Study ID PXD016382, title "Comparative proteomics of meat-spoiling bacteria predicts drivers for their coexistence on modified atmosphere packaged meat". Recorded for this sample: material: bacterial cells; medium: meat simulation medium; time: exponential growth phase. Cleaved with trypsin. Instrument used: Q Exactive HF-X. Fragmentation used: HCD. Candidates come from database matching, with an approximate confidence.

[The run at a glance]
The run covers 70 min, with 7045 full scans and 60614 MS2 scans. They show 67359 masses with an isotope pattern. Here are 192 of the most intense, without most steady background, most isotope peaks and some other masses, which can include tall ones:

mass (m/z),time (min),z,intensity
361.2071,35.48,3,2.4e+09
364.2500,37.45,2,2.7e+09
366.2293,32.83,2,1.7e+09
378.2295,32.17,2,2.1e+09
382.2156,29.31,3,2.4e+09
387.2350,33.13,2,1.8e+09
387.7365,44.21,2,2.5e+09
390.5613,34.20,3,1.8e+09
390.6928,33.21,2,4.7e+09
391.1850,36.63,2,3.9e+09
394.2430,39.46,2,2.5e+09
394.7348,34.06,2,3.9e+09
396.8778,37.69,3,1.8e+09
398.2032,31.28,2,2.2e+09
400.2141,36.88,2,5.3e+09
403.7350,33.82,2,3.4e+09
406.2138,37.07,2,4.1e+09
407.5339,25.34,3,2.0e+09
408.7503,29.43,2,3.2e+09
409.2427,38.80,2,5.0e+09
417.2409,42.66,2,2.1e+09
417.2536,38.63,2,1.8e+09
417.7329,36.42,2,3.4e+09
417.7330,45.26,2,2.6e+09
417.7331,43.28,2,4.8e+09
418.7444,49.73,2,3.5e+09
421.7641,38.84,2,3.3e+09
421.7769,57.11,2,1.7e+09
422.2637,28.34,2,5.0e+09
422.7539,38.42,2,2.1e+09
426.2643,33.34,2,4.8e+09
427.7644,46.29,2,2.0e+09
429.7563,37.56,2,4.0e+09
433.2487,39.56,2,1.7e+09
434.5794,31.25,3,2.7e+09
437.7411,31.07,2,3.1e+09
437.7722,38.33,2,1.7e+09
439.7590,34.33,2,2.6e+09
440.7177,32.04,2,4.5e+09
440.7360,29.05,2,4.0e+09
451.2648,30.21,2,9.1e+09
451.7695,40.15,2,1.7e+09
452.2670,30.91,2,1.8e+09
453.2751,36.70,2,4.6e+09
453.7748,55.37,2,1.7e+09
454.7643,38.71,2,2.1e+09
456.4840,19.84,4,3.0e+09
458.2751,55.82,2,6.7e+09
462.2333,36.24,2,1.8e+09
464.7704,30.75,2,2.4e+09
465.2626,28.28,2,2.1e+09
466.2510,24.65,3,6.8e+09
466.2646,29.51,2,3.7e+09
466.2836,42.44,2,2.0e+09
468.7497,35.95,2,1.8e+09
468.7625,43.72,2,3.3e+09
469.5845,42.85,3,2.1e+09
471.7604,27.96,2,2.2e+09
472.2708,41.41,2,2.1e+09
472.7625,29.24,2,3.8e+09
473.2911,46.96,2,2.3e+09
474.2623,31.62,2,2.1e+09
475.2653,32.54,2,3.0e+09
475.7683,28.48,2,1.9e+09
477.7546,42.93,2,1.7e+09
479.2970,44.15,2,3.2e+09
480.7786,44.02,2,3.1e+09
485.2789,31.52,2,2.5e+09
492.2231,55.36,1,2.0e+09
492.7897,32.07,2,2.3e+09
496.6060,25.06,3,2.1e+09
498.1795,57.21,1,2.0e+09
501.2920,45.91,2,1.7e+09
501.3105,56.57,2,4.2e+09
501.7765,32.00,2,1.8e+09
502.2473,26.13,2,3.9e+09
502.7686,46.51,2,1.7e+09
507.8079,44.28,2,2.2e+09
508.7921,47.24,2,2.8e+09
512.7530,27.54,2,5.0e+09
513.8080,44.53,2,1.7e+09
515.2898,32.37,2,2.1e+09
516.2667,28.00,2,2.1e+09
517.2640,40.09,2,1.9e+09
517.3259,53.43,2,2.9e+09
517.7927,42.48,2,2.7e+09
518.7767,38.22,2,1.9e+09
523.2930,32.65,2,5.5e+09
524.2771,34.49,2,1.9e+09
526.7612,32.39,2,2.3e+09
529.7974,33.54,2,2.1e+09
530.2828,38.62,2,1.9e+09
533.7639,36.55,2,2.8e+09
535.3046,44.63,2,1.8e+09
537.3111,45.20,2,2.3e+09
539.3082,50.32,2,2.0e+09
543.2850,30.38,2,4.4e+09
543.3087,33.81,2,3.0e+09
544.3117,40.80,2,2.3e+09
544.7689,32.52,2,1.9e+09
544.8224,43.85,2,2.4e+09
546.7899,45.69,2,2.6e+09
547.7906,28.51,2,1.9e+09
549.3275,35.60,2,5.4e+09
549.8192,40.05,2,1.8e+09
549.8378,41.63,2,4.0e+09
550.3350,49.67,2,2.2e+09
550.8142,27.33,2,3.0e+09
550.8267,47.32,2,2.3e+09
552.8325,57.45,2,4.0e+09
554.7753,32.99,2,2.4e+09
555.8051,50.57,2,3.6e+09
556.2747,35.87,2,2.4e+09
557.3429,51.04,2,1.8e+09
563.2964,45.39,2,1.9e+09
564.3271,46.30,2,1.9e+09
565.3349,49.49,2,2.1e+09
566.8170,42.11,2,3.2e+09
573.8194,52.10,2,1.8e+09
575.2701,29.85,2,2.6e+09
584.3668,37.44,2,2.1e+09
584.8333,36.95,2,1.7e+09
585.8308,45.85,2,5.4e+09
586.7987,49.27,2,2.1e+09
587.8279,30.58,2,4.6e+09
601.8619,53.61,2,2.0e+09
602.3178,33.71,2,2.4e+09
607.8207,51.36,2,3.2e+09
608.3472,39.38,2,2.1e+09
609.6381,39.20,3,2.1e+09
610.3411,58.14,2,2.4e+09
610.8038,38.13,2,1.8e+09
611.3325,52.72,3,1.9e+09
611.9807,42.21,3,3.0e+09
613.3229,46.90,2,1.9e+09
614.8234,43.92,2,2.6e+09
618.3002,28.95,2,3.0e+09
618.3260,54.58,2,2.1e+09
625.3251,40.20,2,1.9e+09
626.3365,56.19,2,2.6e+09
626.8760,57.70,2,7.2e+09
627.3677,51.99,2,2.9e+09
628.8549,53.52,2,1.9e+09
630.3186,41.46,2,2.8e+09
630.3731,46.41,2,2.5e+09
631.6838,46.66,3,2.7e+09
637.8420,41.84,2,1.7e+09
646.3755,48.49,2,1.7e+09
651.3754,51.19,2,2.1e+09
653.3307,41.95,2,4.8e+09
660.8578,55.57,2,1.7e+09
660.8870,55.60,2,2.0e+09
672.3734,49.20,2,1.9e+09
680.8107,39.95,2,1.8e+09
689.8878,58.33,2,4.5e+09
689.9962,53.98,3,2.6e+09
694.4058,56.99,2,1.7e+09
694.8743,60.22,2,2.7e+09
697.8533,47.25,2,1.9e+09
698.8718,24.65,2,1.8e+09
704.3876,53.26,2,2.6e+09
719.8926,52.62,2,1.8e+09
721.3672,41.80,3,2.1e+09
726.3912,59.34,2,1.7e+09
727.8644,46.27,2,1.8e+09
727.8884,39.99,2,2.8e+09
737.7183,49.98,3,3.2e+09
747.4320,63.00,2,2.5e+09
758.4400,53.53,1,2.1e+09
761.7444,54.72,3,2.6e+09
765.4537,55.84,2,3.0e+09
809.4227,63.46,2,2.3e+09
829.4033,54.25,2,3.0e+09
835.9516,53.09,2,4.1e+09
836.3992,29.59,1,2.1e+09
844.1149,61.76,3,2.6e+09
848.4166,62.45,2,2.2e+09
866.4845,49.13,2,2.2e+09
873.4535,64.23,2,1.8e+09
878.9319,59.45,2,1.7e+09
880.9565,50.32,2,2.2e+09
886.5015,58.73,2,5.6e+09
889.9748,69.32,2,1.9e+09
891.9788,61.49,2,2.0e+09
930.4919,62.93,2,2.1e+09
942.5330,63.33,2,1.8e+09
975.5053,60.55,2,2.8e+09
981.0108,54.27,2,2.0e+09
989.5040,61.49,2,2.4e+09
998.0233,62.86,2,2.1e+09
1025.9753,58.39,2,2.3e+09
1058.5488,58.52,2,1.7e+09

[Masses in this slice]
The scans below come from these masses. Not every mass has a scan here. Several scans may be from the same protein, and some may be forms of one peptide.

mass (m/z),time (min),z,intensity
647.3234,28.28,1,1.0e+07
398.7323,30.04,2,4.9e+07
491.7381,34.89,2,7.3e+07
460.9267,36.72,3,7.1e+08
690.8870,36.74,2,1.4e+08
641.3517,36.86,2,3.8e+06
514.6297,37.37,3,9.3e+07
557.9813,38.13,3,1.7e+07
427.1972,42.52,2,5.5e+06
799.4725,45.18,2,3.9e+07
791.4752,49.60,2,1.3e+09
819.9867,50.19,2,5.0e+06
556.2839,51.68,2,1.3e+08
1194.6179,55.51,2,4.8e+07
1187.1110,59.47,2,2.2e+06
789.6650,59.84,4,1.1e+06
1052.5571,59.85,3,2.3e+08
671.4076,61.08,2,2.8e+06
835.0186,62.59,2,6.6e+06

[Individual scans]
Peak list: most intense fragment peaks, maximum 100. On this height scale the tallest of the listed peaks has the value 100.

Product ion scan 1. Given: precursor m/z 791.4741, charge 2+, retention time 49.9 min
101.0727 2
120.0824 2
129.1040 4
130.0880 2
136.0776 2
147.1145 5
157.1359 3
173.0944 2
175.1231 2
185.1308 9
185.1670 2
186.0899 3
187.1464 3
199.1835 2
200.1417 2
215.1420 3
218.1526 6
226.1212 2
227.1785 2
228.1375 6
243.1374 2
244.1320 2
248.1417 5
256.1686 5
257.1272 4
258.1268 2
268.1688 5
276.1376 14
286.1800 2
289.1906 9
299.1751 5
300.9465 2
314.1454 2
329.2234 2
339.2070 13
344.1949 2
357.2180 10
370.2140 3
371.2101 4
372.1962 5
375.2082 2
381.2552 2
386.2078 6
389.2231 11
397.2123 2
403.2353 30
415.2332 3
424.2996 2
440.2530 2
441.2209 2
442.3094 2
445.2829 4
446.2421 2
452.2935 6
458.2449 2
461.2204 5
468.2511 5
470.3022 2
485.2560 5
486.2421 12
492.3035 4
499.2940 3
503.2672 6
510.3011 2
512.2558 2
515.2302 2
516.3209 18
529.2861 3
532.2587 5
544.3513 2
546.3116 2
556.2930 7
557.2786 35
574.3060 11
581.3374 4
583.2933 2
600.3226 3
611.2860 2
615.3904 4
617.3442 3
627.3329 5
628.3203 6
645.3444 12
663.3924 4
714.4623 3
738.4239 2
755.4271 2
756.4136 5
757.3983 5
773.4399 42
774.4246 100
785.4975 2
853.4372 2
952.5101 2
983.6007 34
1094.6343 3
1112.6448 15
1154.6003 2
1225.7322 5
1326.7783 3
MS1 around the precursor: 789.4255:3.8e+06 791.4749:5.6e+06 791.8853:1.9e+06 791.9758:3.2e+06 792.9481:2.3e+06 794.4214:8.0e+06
Candidate: LAATIEPTAVAVQAVK - probable, 95%
What each peak is: 147.1145 y1, 445.2829 y4, 544.3513 y5, 615.3904 y6, 714.4623 y7, 785.4975 y8, 983.6007 y10, 492.3035 y10++, 1112.6448 y11, 1225.7322 y12, 1326.7783 y13, 185.1308 b2, 256.1686 b3, 357.2180 b4, 470.3022 b5, 129.1040 y1-H2O, 130.0880 y1-NH3, 1094.6343 y11-H2O, 339.2070 b4-H2O, 452.2935 b5-H2O, 581.3374 b6-H2O, 157.1359 a2, 329.2234 a4, 442.3094 a5, 226.1212 int AAT-H2O, 244.1320 int AAT, 268.1688 int ATI-H2O, 286.1800 int ATI, 299.1751 int AVQ, 370.2140 int AVQA, 440.2530 int PTAVA, 101.0727 Imm-Q

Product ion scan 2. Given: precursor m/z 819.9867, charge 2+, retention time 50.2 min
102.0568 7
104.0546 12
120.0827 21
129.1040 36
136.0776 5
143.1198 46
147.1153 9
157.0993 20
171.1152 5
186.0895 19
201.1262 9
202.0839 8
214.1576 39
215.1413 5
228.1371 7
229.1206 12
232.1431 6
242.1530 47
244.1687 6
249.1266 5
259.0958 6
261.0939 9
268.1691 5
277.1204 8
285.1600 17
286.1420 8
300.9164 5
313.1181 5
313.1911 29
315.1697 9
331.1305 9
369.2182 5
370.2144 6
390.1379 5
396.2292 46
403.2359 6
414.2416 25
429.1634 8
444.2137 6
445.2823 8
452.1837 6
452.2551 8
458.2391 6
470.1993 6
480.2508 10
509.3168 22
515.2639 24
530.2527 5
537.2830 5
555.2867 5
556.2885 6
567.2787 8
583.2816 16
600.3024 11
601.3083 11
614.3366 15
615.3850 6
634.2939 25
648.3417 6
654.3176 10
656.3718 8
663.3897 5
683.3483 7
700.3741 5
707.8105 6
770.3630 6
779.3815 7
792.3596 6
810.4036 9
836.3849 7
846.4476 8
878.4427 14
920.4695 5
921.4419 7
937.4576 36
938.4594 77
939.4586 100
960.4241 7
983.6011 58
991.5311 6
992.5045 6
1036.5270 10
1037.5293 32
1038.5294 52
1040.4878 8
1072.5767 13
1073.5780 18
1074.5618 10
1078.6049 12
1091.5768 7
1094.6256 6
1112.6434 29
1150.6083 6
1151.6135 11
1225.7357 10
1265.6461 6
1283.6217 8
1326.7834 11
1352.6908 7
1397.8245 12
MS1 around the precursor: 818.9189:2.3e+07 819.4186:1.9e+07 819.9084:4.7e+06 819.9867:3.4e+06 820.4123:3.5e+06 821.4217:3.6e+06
Against scan 1, this peptide measures about 57.03 Da heavier. Shared peaks include scan 1's y1, y4, y6, y10, y11, y12 and y13. Shifted by that mass: scan 1's b2 to 242.1530, b3 to 313.1911, b4 to 414.2416.
Candidate: [+57.0215]-LAATIEPTAVAVQAVK - probable, 85%
What each peak is: 147.1153 y1, 445.2823 y4, 615.3850 y6, 983.6011 y10, 1112.6434 y11, 1225.7357 y12, 1326.7834 y13, 1397.8245 y14, 171.1152 b1, 242.1530 b2, 313.1911 b3, 414.2416 b4, 656.3718 b6, 129.1040 y1-H2O, 1094.6256 y11-H2O, 396.2292 b4-H2O, 509.3168 b5-H2O, 143.1198 a1, 214.1576 a2, 369.2182 int PTAV, 370.2144 int AVQA, 102.0568 Imm-E

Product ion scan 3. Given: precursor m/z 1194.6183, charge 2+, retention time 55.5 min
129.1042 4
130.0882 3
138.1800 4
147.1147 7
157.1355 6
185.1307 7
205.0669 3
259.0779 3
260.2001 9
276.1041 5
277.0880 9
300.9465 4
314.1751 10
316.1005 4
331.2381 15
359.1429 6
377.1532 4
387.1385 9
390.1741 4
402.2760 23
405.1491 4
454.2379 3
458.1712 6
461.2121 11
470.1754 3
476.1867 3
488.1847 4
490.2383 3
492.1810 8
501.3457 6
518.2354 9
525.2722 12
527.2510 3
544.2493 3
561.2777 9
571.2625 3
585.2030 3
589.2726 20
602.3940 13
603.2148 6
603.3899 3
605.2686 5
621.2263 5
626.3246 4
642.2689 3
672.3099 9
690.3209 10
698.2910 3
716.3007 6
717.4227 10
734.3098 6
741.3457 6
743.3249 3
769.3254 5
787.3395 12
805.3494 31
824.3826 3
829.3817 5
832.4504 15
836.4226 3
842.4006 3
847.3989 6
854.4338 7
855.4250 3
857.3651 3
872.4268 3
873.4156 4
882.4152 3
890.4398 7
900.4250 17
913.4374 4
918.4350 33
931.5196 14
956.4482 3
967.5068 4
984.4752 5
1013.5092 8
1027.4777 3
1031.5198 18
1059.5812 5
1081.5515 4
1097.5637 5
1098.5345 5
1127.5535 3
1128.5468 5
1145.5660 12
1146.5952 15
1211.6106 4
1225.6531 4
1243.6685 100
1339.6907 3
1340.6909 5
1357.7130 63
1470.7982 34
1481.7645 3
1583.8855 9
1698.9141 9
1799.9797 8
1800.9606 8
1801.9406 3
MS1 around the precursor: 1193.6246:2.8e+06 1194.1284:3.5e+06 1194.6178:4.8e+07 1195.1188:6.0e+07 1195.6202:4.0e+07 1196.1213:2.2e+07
Candidate: ALEM[+15.9949]GATDIINPSQVDDTVAAIK - secure, 99%
What each peak is: 147.1147 y1, 260.2001 y2, 331.2381 y3, 402.2760 y4, 501.3457 y5, 602.3940 y6, 717.4227 y7, 832.4504 y8, 931.5196 y9, 1059.5812 y10, 1243.6685 y12, 1357.7130 y13, 1470.7982 y14, 1583.8855 y15, 1698.9141 y16, 185.1307 b2, 314.1751 b3, 461.2121 b4, 518.2354 b5, 589.2726 b6, 690.3209 b7, 805.3494 b8, 918.4350 b9, 1031.5198 b10, 1145.5660 b11, 129.1042 y1-H2O, 130.0882 y1-NH3, 1225.6531 y12-H2O, 1339.6907 y13-H2O, 1340.6909 y13-NH3, 454.2379 b5-CH4SO, 525.2722 b6-CH4SO, 571.2625 b6-H2O, 626.3246 b7-CH4SO, 672.3099 b7-H2O, 741.3457 b8-CH4SO, 787.3395 b8-H2O, 854.4338 b9-CH4SO, 900.4250 b9-H2O, 1013.5092 b10-H2O, 1127.5535 b11-H2O, 1128.5468 b11-NH3, 157.1355 a2, 490.2383 a5, 561.2777 a6, 890.4398 a9, 205.0669 int M[+15.9949]G, 259.0779 int EM[+15.9949]-H2O, 276.1041 int M[+15.9949]GA, 277.0880 int EM[+15.9949], 377.1532 int M[+15.9949]GAT, 390.1741 int LEM[+15.9949], 405.1491 int EM[+15.9949]GA, 527.2510 int PSQVD

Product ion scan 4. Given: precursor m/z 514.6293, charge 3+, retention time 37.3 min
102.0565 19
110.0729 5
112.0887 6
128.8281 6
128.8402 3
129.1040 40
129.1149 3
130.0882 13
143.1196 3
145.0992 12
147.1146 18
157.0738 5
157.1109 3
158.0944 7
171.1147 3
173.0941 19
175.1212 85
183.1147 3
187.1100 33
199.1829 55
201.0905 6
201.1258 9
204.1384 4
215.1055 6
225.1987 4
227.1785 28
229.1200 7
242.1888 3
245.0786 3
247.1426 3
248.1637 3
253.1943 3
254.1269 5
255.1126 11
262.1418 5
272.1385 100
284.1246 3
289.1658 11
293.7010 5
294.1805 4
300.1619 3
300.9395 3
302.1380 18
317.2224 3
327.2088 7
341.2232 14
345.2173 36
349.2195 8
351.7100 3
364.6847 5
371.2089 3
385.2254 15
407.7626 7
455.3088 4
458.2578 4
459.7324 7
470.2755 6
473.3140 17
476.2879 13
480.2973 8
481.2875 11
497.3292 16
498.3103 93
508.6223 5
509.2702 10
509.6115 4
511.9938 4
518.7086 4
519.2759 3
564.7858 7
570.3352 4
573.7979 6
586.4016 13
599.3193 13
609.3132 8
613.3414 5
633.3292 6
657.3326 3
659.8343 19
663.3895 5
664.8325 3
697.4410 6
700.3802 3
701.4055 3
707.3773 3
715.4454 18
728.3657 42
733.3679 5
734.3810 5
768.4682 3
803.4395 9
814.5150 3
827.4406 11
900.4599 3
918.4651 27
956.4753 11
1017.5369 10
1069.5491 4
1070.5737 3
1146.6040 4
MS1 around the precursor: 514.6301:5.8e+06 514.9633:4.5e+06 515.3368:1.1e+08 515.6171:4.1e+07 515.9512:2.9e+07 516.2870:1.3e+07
Candidate: DVRVEEVELKPTK - secure, 99%
What each peak is: 147.1146 y1, 248.1637 y2, 345.2173 y3, 473.3140 y4, 586.4016 y5, 293.7010 y5++, 715.4454 y6, 814.5150 y7, 407.7626 y7++, 476.2879 y12+++, 215.1055 b2, 371.2089 b3, 470.2755 b4, 599.3193 b5, 300.1619 b5++, 728.3657 b6, 364.6847 b6++, 827.4406 b7, 956.4753 b8, 1069.5491 b9, 129.1040 y1-H2O, 130.0882 y1-NH3, 327.2088 y3-H2O, 455.3088 y4-H2O, 697.4410 y6-H2O, 349.2195 y6-H2O++, 187.1100 a2, 508.6223 precursor-H2O+++, 385.2254 int RVE, 102.0565 Imm-E, 112.0887 Imm-R-NH3, 129.1149 Imm-R

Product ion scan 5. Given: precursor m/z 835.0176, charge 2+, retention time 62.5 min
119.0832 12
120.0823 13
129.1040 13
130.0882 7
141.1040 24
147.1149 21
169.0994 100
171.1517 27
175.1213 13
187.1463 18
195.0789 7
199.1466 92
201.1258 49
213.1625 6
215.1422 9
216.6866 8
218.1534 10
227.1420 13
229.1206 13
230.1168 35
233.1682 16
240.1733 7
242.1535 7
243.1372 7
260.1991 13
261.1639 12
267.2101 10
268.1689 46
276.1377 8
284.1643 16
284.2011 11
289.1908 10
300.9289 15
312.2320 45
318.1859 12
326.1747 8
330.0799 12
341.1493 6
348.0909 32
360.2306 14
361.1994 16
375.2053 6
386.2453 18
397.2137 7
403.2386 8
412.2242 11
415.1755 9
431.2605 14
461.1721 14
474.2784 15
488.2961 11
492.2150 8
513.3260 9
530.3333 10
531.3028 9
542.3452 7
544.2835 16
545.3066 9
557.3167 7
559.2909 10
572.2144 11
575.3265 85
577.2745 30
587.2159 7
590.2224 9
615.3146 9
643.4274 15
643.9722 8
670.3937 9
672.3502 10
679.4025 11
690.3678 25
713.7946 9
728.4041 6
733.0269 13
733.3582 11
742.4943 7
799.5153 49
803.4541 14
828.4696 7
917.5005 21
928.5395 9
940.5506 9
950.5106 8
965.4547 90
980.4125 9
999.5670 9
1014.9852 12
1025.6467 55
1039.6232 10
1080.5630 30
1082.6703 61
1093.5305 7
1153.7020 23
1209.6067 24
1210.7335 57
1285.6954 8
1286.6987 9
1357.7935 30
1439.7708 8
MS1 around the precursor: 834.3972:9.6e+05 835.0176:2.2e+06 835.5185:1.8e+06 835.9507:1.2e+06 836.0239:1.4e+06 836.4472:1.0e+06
Candidate: VVIFGAGP[+15.9949]IGVLVAAAAK - favoured, 75%
What each peak is: 147.1149 y1, 218.1534 y2, 289.1908 y3, 360.2306 y4, 431.2605 y5, 530.3333 y6, 643.4274 y7, 742.4943 y8, 799.5153 y9, 1025.6467 y11, 513.3260 y11++, 1082.6703 y12, 1153.7020 y13, 1210.7335 y14, 1357.7935 y15, 679.4025 y15++, 199.1466 b2, 312.2320 b3, 129.1040 y1-H2O, 130.0882 y1-NH3, 201.1258 y2-NH3, 171.1517 a2, 242.1535 int VAA, 276.1377 int FGA, 284.1643 int GP[+15.9949]I, 284.2011 int LVA, 318.1859 int IFG, 120.0823 Imm-F

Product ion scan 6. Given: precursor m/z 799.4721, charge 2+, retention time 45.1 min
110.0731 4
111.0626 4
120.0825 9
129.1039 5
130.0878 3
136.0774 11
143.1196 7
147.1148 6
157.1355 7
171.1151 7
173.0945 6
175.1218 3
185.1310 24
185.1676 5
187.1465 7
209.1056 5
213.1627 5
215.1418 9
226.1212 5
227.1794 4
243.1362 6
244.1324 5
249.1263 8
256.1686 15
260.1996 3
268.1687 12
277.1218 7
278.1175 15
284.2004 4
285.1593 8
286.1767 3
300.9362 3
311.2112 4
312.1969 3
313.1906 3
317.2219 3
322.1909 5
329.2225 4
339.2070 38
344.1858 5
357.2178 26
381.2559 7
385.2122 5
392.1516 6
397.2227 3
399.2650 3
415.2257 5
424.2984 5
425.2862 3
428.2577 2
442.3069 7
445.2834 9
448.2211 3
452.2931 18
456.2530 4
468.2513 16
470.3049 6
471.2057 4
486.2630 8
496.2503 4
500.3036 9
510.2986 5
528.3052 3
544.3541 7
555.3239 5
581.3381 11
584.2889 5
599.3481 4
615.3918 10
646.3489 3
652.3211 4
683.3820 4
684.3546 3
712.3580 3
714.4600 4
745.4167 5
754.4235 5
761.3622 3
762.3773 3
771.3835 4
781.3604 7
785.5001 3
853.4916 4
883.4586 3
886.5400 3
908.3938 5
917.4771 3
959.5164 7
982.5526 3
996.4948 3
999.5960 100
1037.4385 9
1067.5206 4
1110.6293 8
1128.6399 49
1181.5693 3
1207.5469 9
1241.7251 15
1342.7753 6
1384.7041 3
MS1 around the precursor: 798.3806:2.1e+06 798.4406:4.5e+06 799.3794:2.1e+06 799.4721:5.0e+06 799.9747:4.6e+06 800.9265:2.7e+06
Compared with scan 1, the neutral mass is about 16.00 Da heavier. The peaks in common include that scan's b4, b5, y1, y4, y5, y6, y7 and y8. Moved by the same mass, divided by the ion's charge: scan 1's y10 to 999.5960, y10++ to 500.3036, y11 to 1128.6399, y12 to 1241.7251, y13 to 1342.7753.
Candidate: LAATIEP[+15.9949]TAVAVQAVK - probable, 90%
What each peak is: 147.1148 y1, 317.2219 y3, 445.2834 y4, 544.3541 y5, 615.3918 y6, 714.4600 y7, 785.5001 y8, 886.5400 y9, 999.5960 y10, 500.3036 y10++, 1128.6399 y11, 1241.7251 y12, 1342.7753 y13, 185.1310 b2, 256.1686 b3, 357.2178 b4, 470.3049 b5, 599.3481 b6, 129.1039 y1-H2O, 130.0878 y1-NH3, 428.2577 y4-NH3, 1110.6293 y11-H2O, 339.2070 b4-H2O, 452.2931 b5-H2O, 581.3381 b6-H2O, 157.1355 a2, 329.2225 a4, 442.3069 a5, 143.1196 int AV-CO, 171.1151 int AV, 173.0945 int AT, 187.1465 int TI-CO, 215.1418 int TI, 226.1212 int AAT-H2O, 243.1362 int IE, 244.1324 int AAT, 344.1858 int TIE, 385.2122 int P[+15.9949]TAV, 415.2257 int ATIE, 456.2530 int P[+15.9949]TAVA, 555.3239 int P[+15.9949]TAVAV

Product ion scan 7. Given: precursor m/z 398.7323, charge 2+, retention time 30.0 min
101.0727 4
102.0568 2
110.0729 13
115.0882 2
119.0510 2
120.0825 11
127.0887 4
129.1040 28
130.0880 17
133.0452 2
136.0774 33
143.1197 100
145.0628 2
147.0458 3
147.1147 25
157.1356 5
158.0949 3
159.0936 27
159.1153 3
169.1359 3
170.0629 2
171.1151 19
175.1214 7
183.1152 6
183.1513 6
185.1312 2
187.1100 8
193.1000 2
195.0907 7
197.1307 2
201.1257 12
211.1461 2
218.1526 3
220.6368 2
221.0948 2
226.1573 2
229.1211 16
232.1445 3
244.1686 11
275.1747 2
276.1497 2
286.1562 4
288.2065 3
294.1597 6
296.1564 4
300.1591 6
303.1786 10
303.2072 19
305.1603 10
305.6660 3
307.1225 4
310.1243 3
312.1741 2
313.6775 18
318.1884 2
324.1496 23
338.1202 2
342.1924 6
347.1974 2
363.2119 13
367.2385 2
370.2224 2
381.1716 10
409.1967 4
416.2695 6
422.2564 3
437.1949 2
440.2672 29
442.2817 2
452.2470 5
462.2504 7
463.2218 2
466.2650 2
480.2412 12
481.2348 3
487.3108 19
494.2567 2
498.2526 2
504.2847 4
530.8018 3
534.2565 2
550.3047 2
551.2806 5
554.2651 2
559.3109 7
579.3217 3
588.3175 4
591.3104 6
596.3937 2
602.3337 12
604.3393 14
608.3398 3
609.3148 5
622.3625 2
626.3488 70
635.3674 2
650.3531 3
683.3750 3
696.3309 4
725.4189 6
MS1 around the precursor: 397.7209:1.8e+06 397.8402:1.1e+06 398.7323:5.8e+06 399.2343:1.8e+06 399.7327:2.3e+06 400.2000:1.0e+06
Candidate: AVWHGVK - secure, 99%
What each peak is: 147.1147 y1, 303.2072 y3, 440.2672 y4, 220.6368 y4++, 626.3488 y5, 313.6775 y5++, 725.4189 y6, 363.2119 y6++, 171.1151 b2, 494.2567 b4, 551.2806 b5, 650.3531 b6, 129.1040 y1-H2O, 130.0880 y1-NH3, 422.2564 y4-H2O, 609.3148 y5-NH3, 305.1603 y5-NH3++, 143.1197 a2, 466.2650 a4, 195.0907 int HG, 286.1562 int VW, 294.1597 int HGV, 296.1564 int WH-CO, 324.1496 int WH, 381.1716 int WHG, 480.2412 int VWHG, 110.0729 Imm-H, 159.0936 Imm-W

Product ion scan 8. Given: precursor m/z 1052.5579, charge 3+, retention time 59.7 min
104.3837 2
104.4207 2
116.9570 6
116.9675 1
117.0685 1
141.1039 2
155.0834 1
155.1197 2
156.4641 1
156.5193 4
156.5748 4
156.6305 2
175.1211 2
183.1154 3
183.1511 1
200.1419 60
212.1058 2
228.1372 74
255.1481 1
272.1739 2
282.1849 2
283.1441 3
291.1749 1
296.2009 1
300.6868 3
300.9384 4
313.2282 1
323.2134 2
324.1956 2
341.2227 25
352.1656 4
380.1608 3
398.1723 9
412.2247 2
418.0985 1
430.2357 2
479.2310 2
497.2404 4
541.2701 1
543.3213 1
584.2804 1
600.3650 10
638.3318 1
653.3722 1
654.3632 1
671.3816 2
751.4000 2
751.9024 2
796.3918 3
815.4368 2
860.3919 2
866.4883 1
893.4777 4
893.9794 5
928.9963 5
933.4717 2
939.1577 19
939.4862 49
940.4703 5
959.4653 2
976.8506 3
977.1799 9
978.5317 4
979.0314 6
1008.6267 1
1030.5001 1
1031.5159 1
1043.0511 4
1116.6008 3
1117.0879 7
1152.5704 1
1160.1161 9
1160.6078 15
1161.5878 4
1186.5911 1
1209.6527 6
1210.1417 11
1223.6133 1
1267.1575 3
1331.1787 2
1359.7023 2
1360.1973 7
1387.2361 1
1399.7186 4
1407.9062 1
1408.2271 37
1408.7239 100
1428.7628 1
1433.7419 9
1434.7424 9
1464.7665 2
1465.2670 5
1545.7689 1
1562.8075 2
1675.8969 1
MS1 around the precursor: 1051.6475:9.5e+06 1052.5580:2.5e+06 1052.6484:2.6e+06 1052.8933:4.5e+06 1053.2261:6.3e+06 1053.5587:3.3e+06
Candidate: NIIPGGADVSFEVAGVQPTFEQAIDATRPR - probable, 90%
What each peak is: 175.1211 y1, 272.1739 y2, 600.3650 y5, 300.6868 y5++, 751.4000 y13++, 815.4368 y14++, 893.4777 y16++, 928.9963 y17++, 978.5317 y18++, 1043.0511 y19++, 1160.1161 y21++, 1209.6527 y22++, 1267.1575 y23++, 1331.1787 y25++, 1359.7023 y26++, 1408.2271 y27++, 1464.7665 y28++, 976.8506 y28+++, 228.1372 b2, 341.2227 b3, 255.1481 y2-NH3, 1399.7186 y27-NH3++, 323.2134 b3-H2O, 324.1956 b3-NH3, 1433.7419 b28-H2O++, 200.1419 a2, 313.2282 a3, 155.0834 int PG, 212.1058 int PGG, 283.1441 int PGGA, 398.1723 int PGGAD, 497.2404 int PGGADV, 751.9024 y13++ 13C, 893.9794 y16++ 13C, 977.1799 y28+++ 13C, 979.0314 y18++ 13C, 1160.6078 y21++ 13C, 1360.1973 y26++ 13C, 1408.7239 y27++ 13C, 1465.2670 y28++ 13C

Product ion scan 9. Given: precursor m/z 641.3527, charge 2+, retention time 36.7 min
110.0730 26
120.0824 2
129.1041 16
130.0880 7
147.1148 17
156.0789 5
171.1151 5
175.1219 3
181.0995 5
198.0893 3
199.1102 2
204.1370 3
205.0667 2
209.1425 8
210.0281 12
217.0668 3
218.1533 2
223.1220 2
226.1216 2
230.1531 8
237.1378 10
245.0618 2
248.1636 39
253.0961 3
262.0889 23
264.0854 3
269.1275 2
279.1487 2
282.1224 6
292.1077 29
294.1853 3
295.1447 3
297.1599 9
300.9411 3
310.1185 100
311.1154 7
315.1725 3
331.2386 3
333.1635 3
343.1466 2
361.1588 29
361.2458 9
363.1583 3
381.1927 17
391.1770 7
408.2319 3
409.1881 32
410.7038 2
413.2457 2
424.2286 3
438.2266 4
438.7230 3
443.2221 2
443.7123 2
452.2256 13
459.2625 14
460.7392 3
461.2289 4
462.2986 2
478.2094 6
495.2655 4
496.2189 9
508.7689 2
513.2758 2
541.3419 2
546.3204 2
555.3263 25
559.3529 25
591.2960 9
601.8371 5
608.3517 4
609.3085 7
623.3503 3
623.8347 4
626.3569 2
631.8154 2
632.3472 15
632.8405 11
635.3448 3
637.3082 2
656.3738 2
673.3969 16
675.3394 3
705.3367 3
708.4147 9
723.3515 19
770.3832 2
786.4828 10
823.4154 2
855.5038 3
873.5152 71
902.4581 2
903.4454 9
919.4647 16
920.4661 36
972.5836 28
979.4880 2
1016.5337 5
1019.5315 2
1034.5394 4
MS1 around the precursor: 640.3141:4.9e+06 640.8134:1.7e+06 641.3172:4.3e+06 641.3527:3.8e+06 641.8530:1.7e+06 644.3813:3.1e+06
Candidate: GDHVSINPTITK - secure, 99%
What each peak is: 147.1148 y1, 248.1636 y2, 361.2458 y3, 462.2986 y4, 559.3529 y5, 673.3969 y6, 786.4828 y7, 873.5152 y8, 972.5836 y9, 555.3263 y10++, 310.1185 b3, 409.1881 b4, 496.2189 b5, 609.3085 b6, 723.3515 b7, 410.7038 b8++, 461.2289 b9++, 1034.5394 b10, 129.1041 y1-H2O, 130.0880 y1-NH3, 230.1531 y2-H2O, 541.3419 y5-H2O, 656.3738 y6-NH3, 855.5038 y8-H2O, 546.3204 y10-H2O++, 292.1077 b3-H2O, 391.1770 b4-H2O, 478.2094 b5-H2O, 591.2960 b6-H2O, 705.3367 b7-H2O, 903.4454 b9-H2O, 452.2256 b9-H2O++, 1016.5337 b10-H2O, 508.7689 b10-H2O++, 282.1224 a3, 381.1927 a4, 632.3472 precursor-H2O++, 632.8405 precursor-NH3++, 171.1151 int PT-CO, 181.0995 int PT-H2O, 199.1102 int PT, 209.1425 int HV-CO, 237.1378 int HV, 253.0961 int DH, 297.1599 int SIN-H2O, 315.1725 int SIN, 413.2457 int PTIT, 110.0730 Imm-H

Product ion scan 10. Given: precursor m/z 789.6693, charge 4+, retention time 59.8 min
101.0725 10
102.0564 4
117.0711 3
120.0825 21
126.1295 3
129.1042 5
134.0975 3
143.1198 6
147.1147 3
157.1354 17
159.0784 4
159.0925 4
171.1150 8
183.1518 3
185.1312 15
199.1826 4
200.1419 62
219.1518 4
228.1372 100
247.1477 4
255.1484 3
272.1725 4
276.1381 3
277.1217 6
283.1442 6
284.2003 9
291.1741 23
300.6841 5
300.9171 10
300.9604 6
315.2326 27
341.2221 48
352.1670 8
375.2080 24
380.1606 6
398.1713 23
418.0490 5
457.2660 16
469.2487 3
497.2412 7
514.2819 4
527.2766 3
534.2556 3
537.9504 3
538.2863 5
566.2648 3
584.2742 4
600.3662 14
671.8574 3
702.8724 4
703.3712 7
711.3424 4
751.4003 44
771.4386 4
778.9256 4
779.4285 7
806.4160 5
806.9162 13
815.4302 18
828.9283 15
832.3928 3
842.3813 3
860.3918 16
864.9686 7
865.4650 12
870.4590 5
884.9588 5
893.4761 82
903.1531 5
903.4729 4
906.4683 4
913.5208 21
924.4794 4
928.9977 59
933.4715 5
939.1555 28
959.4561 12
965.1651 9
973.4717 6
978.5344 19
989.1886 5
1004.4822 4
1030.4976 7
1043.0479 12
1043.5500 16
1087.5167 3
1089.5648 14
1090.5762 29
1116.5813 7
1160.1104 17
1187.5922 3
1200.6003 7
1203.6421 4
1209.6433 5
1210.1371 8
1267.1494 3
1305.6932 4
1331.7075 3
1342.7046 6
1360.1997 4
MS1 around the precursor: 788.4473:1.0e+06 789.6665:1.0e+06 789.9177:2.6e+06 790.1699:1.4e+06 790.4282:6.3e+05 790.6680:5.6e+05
Same neutral mass as scan 8, at another charge and at about the same time. Shared peaks include scan 8's y14++, y16++, y17++, y18++, y19++, y21++, y22++ and y23++.
Candidate: NIIPGGADVSFEVAGVQPTFEQAIDATRPR - secure, 99%
What each peak is: 272.1725 y2, 600.3662 y5, 300.6841 y5++, 514.2819 y9++, 702.8724 y12++, 751.4003 y13++, 815.4302 y14++, 864.9686 y15++, 893.4761 y16++, 928.9977 y17++, 978.5344 y18++, 1043.0479 y19++, 1116.5813 y20++, 1160.1104 y21++, 1209.6433 y22++, 1267.1494 y23++, 939.1555 y27+++, 228.1372 b2, 341.2221 b3, 924.4794 b10, 1200.6003 b12, 255.1484 y2-NH3, 806.4160 y14-H2O++, 806.9162 y14-NH3++, 884.9588 y16-NH3++, 906.4683 b10-H2O, 200.1419 a2, 143.1198 int VA-CO, 157.1354 int AI-CO, 171.1150 int VA, 185.1312 int AI, 277.1217 int FE, 283.1442 int PGGA, 398.1713 int PGGAD, 497.2412 int PGGADV, 101.0725 Imm-Q, 102.0564 Imm-E, 120.0825 Imm-F, 703.3712 y12++ 13C, 865.4650 y15++ 13C, 1043.5500 y19++ 13C, 1210.1371 y22++ 13C

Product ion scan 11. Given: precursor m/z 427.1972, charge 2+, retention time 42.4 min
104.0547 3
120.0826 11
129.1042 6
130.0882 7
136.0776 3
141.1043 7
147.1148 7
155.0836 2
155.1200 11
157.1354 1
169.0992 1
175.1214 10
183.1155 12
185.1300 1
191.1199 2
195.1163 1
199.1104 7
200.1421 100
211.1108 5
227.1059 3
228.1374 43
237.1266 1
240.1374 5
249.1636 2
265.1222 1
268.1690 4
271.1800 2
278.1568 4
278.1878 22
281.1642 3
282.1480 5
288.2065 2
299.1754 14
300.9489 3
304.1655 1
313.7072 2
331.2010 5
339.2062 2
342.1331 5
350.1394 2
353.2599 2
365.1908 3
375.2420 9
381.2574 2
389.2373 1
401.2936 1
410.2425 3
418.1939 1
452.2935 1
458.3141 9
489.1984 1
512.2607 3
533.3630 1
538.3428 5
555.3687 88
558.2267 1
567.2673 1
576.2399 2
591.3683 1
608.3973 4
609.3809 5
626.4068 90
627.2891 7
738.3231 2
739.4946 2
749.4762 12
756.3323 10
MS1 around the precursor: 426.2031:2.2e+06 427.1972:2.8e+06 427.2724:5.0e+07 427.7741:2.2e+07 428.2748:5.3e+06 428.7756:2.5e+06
Candidate: PEDFSMK - probable, 90%
What each peak is: 147.1148 y1, 278.1568 y2, 365.1908 y3, 512.2607 y4, 627.2891 y5, 756.3323 y6, 227.1059 b2, 342.1331 b3, 576.2399 b5, 129.1042 y1-H2O, 130.0882 y1-NH3, 738.3231 y6-H2O, 558.2267 b5-H2O, 199.1104 a2, 418.1939 precursor-H2O++, 104.0547 Imm-M, 120.0826 Imm-F

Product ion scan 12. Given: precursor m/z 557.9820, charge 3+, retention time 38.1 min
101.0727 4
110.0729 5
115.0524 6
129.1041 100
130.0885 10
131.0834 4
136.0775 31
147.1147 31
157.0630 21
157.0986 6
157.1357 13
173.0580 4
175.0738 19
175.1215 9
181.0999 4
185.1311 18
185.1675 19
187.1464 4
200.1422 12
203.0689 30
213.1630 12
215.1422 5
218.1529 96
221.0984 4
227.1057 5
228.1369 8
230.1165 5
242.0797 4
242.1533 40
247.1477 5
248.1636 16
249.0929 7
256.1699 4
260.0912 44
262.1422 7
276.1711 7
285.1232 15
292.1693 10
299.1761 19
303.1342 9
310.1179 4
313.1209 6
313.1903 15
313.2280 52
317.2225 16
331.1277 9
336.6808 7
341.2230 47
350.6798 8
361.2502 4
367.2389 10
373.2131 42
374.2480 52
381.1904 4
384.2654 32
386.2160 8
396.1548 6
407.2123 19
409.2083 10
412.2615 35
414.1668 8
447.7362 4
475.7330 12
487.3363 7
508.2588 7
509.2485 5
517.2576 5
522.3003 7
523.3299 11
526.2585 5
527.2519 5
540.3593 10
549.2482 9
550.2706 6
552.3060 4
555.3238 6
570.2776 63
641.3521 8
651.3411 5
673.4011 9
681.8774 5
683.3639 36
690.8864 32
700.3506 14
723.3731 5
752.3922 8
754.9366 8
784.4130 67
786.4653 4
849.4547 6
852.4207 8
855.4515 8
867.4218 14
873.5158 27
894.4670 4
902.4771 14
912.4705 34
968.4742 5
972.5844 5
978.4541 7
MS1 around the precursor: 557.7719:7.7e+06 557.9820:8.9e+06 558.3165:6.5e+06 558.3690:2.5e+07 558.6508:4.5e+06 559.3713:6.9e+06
Compared with scan 9, the neutral mass is about 390.23 Da heavier. Recurring here: scan 9's y1, y2, y3, y6, y8, y9 and y10++. Shifted by that mass: scan 9's b3 to 700.3506 (b6 here).
Candidate: YKVGDHVSINPTITK - secure, 99%
What each peak is: 147.1147 y1, 248.1636 y2, 361.2502 y3, 673.4011 y6, 873.5158 y8, 972.5844 y9, 555.3238 y10++, 641.3521 y12++, 690.8864 y13++, 754.9366 y14++, 292.1693 b2, 700.3506 b6, 350.6798 b6++, 129.1041 y1-H2O, 130.0885 y1-NH3, 681.8774 y13-H2O++, 552.3060 precursor-NH3+++, 110.0729 Imm-H, 136.0775 Imm-Y
Another precursor seems to contribute: SDGATLYMTR, 2+, precursor 557.77. Ions: 175.1215 y1, 203.0689 b2, 260.0912 b3, 276.1711 y2, 331.1277 b4, 407.2123 y3, 570.2776 y4, 683.3639 y5, 784.4130 y6, 855.4515 y7, 912.4705 y8

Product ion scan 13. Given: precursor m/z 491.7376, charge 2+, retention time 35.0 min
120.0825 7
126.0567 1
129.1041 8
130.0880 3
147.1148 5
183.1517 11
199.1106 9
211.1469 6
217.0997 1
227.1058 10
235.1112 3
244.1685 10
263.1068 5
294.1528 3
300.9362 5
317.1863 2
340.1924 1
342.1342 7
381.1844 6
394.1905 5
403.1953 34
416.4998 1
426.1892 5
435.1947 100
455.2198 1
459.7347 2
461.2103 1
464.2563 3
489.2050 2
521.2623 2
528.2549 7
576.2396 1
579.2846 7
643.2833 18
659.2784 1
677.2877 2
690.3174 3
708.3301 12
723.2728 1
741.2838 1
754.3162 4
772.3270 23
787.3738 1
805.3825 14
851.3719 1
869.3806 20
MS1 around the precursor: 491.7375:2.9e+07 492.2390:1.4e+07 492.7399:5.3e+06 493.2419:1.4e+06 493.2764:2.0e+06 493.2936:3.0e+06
Candidate: LPEDFSM[+15.9949]K - secure, 99%
What each peak is: 147.1148 y1, 294.1528 y2, 381.1844 y3, 528.2549 y4, 643.2833 y5, 772.3270 y6, 869.3806 y7, 435.1947 y7++, 211.1469 b2, 340.1924 b3, 455.2198 b4, 129.1041 y1-H2O, 130.0880 y1-NH3, 317.1863 y3-CH4SO, 464.2563 y4-CH4SO, 579.2846 y5-CH4SO, 708.3301 y6-CH4SO, 754.3162 y6-H2O, 805.3825 y7-CH4SO, 851.3719 y7-H2O, 403.1953 y7-CH4SO++, 426.1892 y7-H2O++, 183.1517 a2, 459.7347 precursor-CH4SO++, 199.1106 int PE-CO, 217.0997 int FS-H2O, 227.1058 int PE, 235.1112 int FS, 263.1068 int DF, 342.1342 int PED, 489.2050 int PEDF, 576.2396 int PEDFS, 723.2728 int PEDFSM[+15.9949], 120.0825 Imm-F

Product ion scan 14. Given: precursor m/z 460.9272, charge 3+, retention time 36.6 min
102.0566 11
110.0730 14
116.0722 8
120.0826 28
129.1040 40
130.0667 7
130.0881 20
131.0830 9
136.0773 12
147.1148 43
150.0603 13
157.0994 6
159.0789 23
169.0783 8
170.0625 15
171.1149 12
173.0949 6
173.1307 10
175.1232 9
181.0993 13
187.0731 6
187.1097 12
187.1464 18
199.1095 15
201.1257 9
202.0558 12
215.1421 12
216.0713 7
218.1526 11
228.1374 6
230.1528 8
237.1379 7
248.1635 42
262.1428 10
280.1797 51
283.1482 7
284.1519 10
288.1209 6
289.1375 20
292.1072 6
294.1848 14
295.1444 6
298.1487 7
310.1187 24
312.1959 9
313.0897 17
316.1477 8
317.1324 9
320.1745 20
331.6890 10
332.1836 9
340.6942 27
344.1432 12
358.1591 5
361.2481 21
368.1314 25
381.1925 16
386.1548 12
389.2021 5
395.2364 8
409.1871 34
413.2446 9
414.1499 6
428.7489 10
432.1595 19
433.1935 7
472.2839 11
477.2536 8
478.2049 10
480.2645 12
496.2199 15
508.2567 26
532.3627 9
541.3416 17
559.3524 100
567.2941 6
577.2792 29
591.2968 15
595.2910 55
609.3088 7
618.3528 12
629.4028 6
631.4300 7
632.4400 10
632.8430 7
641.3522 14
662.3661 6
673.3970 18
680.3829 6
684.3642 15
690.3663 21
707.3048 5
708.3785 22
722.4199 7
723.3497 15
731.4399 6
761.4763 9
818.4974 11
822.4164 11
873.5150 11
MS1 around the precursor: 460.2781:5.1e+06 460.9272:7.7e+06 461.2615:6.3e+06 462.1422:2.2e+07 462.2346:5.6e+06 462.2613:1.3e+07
Against scan 9, this peptide measures about 99.07 Da heavier. Shared peaks include that scan's y1, y2, y3, y5, y6 and y8. Moved by the same mass: that scan's b3 to 409.1871 (b4 here), b4 to 508.2567 (b5 here), b5 to 595.2910 (b6 here), b6 to 708.3785 (b7 here), b7 to 822.4164 (b8 here).
Candidate: VGDHVSINPTITK - secure, 99%
What each peak is: 147.1148 y1, 248.1635 y2, 361.2481 y3, 559.3524 y5, 280.1797 y5++, 673.3970 y6, 873.5150 y8, 641.3522 y12++, 157.0994 b2, 409.1871 b4, 508.2567 b5, 595.2910 b6, 298.1487 b6++, 708.3785 b7, 822.4164 b8, 130.0881 y1-NH3, 230.1528 y2-H2O, 116.0722 y2-NH3++, 541.3416 y5-H2O, 428.7489 y8-NH3++, 632.8430 y12-NH3++, 577.2792 b6-H2O, 690.3663 b7-H2O, 129.1040 a2, 381.1925 a4, 480.2645 a5, 567.2941 a6, 680.3829 a7, 171.1149 int PT-CO, 173.1307 int SI-CO, 181.0993 int PT-H2O, 187.1097 int VS, 187.1464 int TI-CO, 199.1095 int PT, 201.1257 int SI, 215.1421 int TI, 228.1374 int IN, 237.1379 int HV, 294.1848 int PTI-H2O, 310.1187 int GDH, 312.1959 int PTI, 413.2446 int PTIT, 110.0730 Imm-H

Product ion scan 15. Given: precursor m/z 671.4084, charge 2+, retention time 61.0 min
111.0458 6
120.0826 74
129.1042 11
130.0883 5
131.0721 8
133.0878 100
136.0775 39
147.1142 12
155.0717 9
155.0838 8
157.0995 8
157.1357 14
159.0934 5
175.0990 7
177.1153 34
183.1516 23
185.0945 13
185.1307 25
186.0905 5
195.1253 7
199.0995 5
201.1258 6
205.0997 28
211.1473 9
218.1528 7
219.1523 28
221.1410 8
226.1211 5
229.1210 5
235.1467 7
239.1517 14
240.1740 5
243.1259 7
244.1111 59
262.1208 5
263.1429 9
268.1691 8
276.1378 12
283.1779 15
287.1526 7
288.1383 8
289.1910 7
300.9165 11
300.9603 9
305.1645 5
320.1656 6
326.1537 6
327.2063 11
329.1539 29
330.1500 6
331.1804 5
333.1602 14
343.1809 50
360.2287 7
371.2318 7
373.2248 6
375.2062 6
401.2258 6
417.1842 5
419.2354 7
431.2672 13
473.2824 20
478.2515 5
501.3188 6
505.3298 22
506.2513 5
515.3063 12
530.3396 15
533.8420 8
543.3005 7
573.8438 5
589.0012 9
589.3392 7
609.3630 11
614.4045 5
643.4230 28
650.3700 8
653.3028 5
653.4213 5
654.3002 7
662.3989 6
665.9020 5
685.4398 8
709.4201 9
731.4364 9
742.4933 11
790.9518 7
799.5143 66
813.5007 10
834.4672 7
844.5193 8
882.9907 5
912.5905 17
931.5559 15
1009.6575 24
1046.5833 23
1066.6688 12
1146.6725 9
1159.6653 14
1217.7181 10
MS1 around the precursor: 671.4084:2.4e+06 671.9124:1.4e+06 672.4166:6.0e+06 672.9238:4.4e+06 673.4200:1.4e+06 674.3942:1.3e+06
Candidate: FGAGPIGVLVAAAAK - secure, 99%
What each peak is: 147.1142 y1, 218.1528 y2, 289.1910 y3, 360.2287 y4, 431.2672 y5, 530.3396 y6, 643.4230 y7, 742.4933 y8, 799.5143 y9, 1009.6575 y11, 505.3298 y11++, 1066.6688 y12, 533.8420 y12++, 205.0997 b2, 276.1378 b3, 333.1602 b4, 543.3005 b6, 129.1042 y1-H2O, 130.0883 y1-NH3, 201.1258 y2-NH3, 305.1645 a4, 515.3063 a6, 662.3989 precursor-H2O++, 186.0905 int GAG, 226.1211 int AGP, 268.1691 int GPI, 120.0826 Imm-F

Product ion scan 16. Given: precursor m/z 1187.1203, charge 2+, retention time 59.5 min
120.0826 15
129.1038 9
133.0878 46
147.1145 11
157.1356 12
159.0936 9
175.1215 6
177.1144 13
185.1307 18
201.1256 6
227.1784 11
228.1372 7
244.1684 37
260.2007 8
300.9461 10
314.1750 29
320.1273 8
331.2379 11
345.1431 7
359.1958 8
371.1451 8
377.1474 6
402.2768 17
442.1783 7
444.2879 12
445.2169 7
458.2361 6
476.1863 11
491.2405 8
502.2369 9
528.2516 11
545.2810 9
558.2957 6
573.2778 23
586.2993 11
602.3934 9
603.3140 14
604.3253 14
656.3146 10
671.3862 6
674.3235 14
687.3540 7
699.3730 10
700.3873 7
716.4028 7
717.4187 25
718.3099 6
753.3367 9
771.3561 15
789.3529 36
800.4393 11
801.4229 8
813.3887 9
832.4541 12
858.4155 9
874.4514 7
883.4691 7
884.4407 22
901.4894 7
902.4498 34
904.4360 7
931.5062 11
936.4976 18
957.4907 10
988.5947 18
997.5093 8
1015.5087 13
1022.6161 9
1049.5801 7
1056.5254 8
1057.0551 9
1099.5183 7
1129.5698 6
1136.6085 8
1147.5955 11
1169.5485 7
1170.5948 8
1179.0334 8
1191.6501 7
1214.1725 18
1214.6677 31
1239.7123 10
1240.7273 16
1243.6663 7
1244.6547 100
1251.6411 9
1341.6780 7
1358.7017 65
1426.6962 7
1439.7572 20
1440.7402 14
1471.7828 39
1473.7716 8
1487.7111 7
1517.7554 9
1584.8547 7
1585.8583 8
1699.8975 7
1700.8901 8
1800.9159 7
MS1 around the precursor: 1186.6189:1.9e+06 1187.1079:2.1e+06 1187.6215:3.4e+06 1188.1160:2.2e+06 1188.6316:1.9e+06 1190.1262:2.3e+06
Against scan 3, the neutral mass is about 15.00 Da lighter. The peaks in common include that scan's b3, y1, y2, y3, y4, y6, y7 and y8.
Candidate: ALEMGATDIINPSQ[+0.9840]VDDTVAAIK - probable, 95%
What each peak is: 147.1145 y1, 260.2007 y2, 331.2379 y3, 402.2768 y4, 602.3934 y6, 717.4187 y7, 832.4541 y8, 1147.5955 y11, 1244.6547 y12, 1358.7017 y13, 1471.7828 y14, 1584.8547 y15, 1699.8975 y16, 936.4976 y18++, 185.1307 b2, 314.1750 b3, 445.2169 b4, 502.2369 b5, 573.2778 b6, 674.3235 b7, 789.3529 b8, 902.4498 b9, 1129.5698 b11, 129.1038 y1-H2O, 700.3873 y7-NH3, 1341.6780 y13-NH3, 656.3146 b7-H2O, 884.4407 b9-H2O, 997.5093 b10-H2O, 157.1356 a2, 545.2810 a6, 201.1256 int TV, 227.1784 int II, 228.1372 int IN, 345.1431 int GATD, 1585.8583 y15 13C, 1700.8901 y16 13C

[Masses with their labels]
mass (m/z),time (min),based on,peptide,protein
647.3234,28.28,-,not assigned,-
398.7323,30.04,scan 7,AVWHGVK,"2,3-butanediol dehydrogenase (A0A9Q3SY21)"
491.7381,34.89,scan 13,LPEDFSM[+15.9949]K,"2,3-butanediol dehydrogenase (A0A9Q3SY21)"
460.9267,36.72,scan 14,VGDHVSINPTITK,"2,3-butanediol dehydrogenase (A0A9Q3SY21)"
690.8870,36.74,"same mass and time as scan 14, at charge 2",VGDHVSINPTITK,"2,3-butanediol dehydrogenase (A0A9Q3SY21)"
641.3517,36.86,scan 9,GDHVSINPTITK,"2,3-butanediol dehydrogenase (A0A9Q3SY21)"
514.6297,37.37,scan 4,DVRVEEVELKPTK,"2,3-butanediol dehydrogenase (A0A9Q3SY21)"
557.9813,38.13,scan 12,YKVGDHVSINPTITK,"2,3-butanediol dehydrogenase (A0A9Q3SY21)"
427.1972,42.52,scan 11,PEDFSMK,"2,3-butanediol dehydrogenase (A0A9Q3SY21)"
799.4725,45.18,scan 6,LAATIEP[+15.9949]TAVAVQAVK,"2,3-butanediol dehydrogenase (A0A9Q3SY21)"
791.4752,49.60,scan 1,LAATIEPTAVAVQAVK,"2,3-butanediol dehydrogenase (A0A9Q3SY21)"
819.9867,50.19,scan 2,[+57.0215]-LAATIEPTAVAVQAVK,"2,3-butanediol dehydrogenase (A0A9Q3SY21)"
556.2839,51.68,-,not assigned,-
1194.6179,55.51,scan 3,ALEM[+15.9949]GATDIINPSQVDDTVAAIK,"2,3-butanediol dehydrogenase (A0A9Q3SY21)"
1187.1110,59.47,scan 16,ALEMGATDIINPSQ[+0.9840]VDDTVAAIK,"2,3-butanediol dehydrogenase (A0A9Q3SY21)"
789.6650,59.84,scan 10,NIIPGGADVSFEVAGVQPTFEQAIDATRPR,"2,3-butanediol dehydrogenase (A0A9Q3SY21)"
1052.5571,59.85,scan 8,NIIPGGADVSFEVAGVQPTFEQAIDATRPR,"2,3-butanediol dehydrogenase (A0A9Q3SY21)"
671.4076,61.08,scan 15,FGAGPIGVLVAAAAK,"2,3-butanediol dehydrogenase (A0A9Q3SY21)"
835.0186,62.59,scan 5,VVIFGAGP[+15.9949]IGVLVAAAAK (uncertain),"2,3-butanediol dehydrogenase (A0A9Q3SY21), if the peptide is right"

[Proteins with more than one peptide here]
- Scans 1, 2, 3, 4, 6, 7, 8, 9, 10, 11, 12, 13, 14, 15 and 16: 11 peptides of 2,3-butanediol dehydrogenase (C122C_1779, A0A9Q3SY21). These scans cover residues 4-23, 86-100, 138-161, 174-188 and 208-260 of its 348 residues. Scan 5 may belong here too.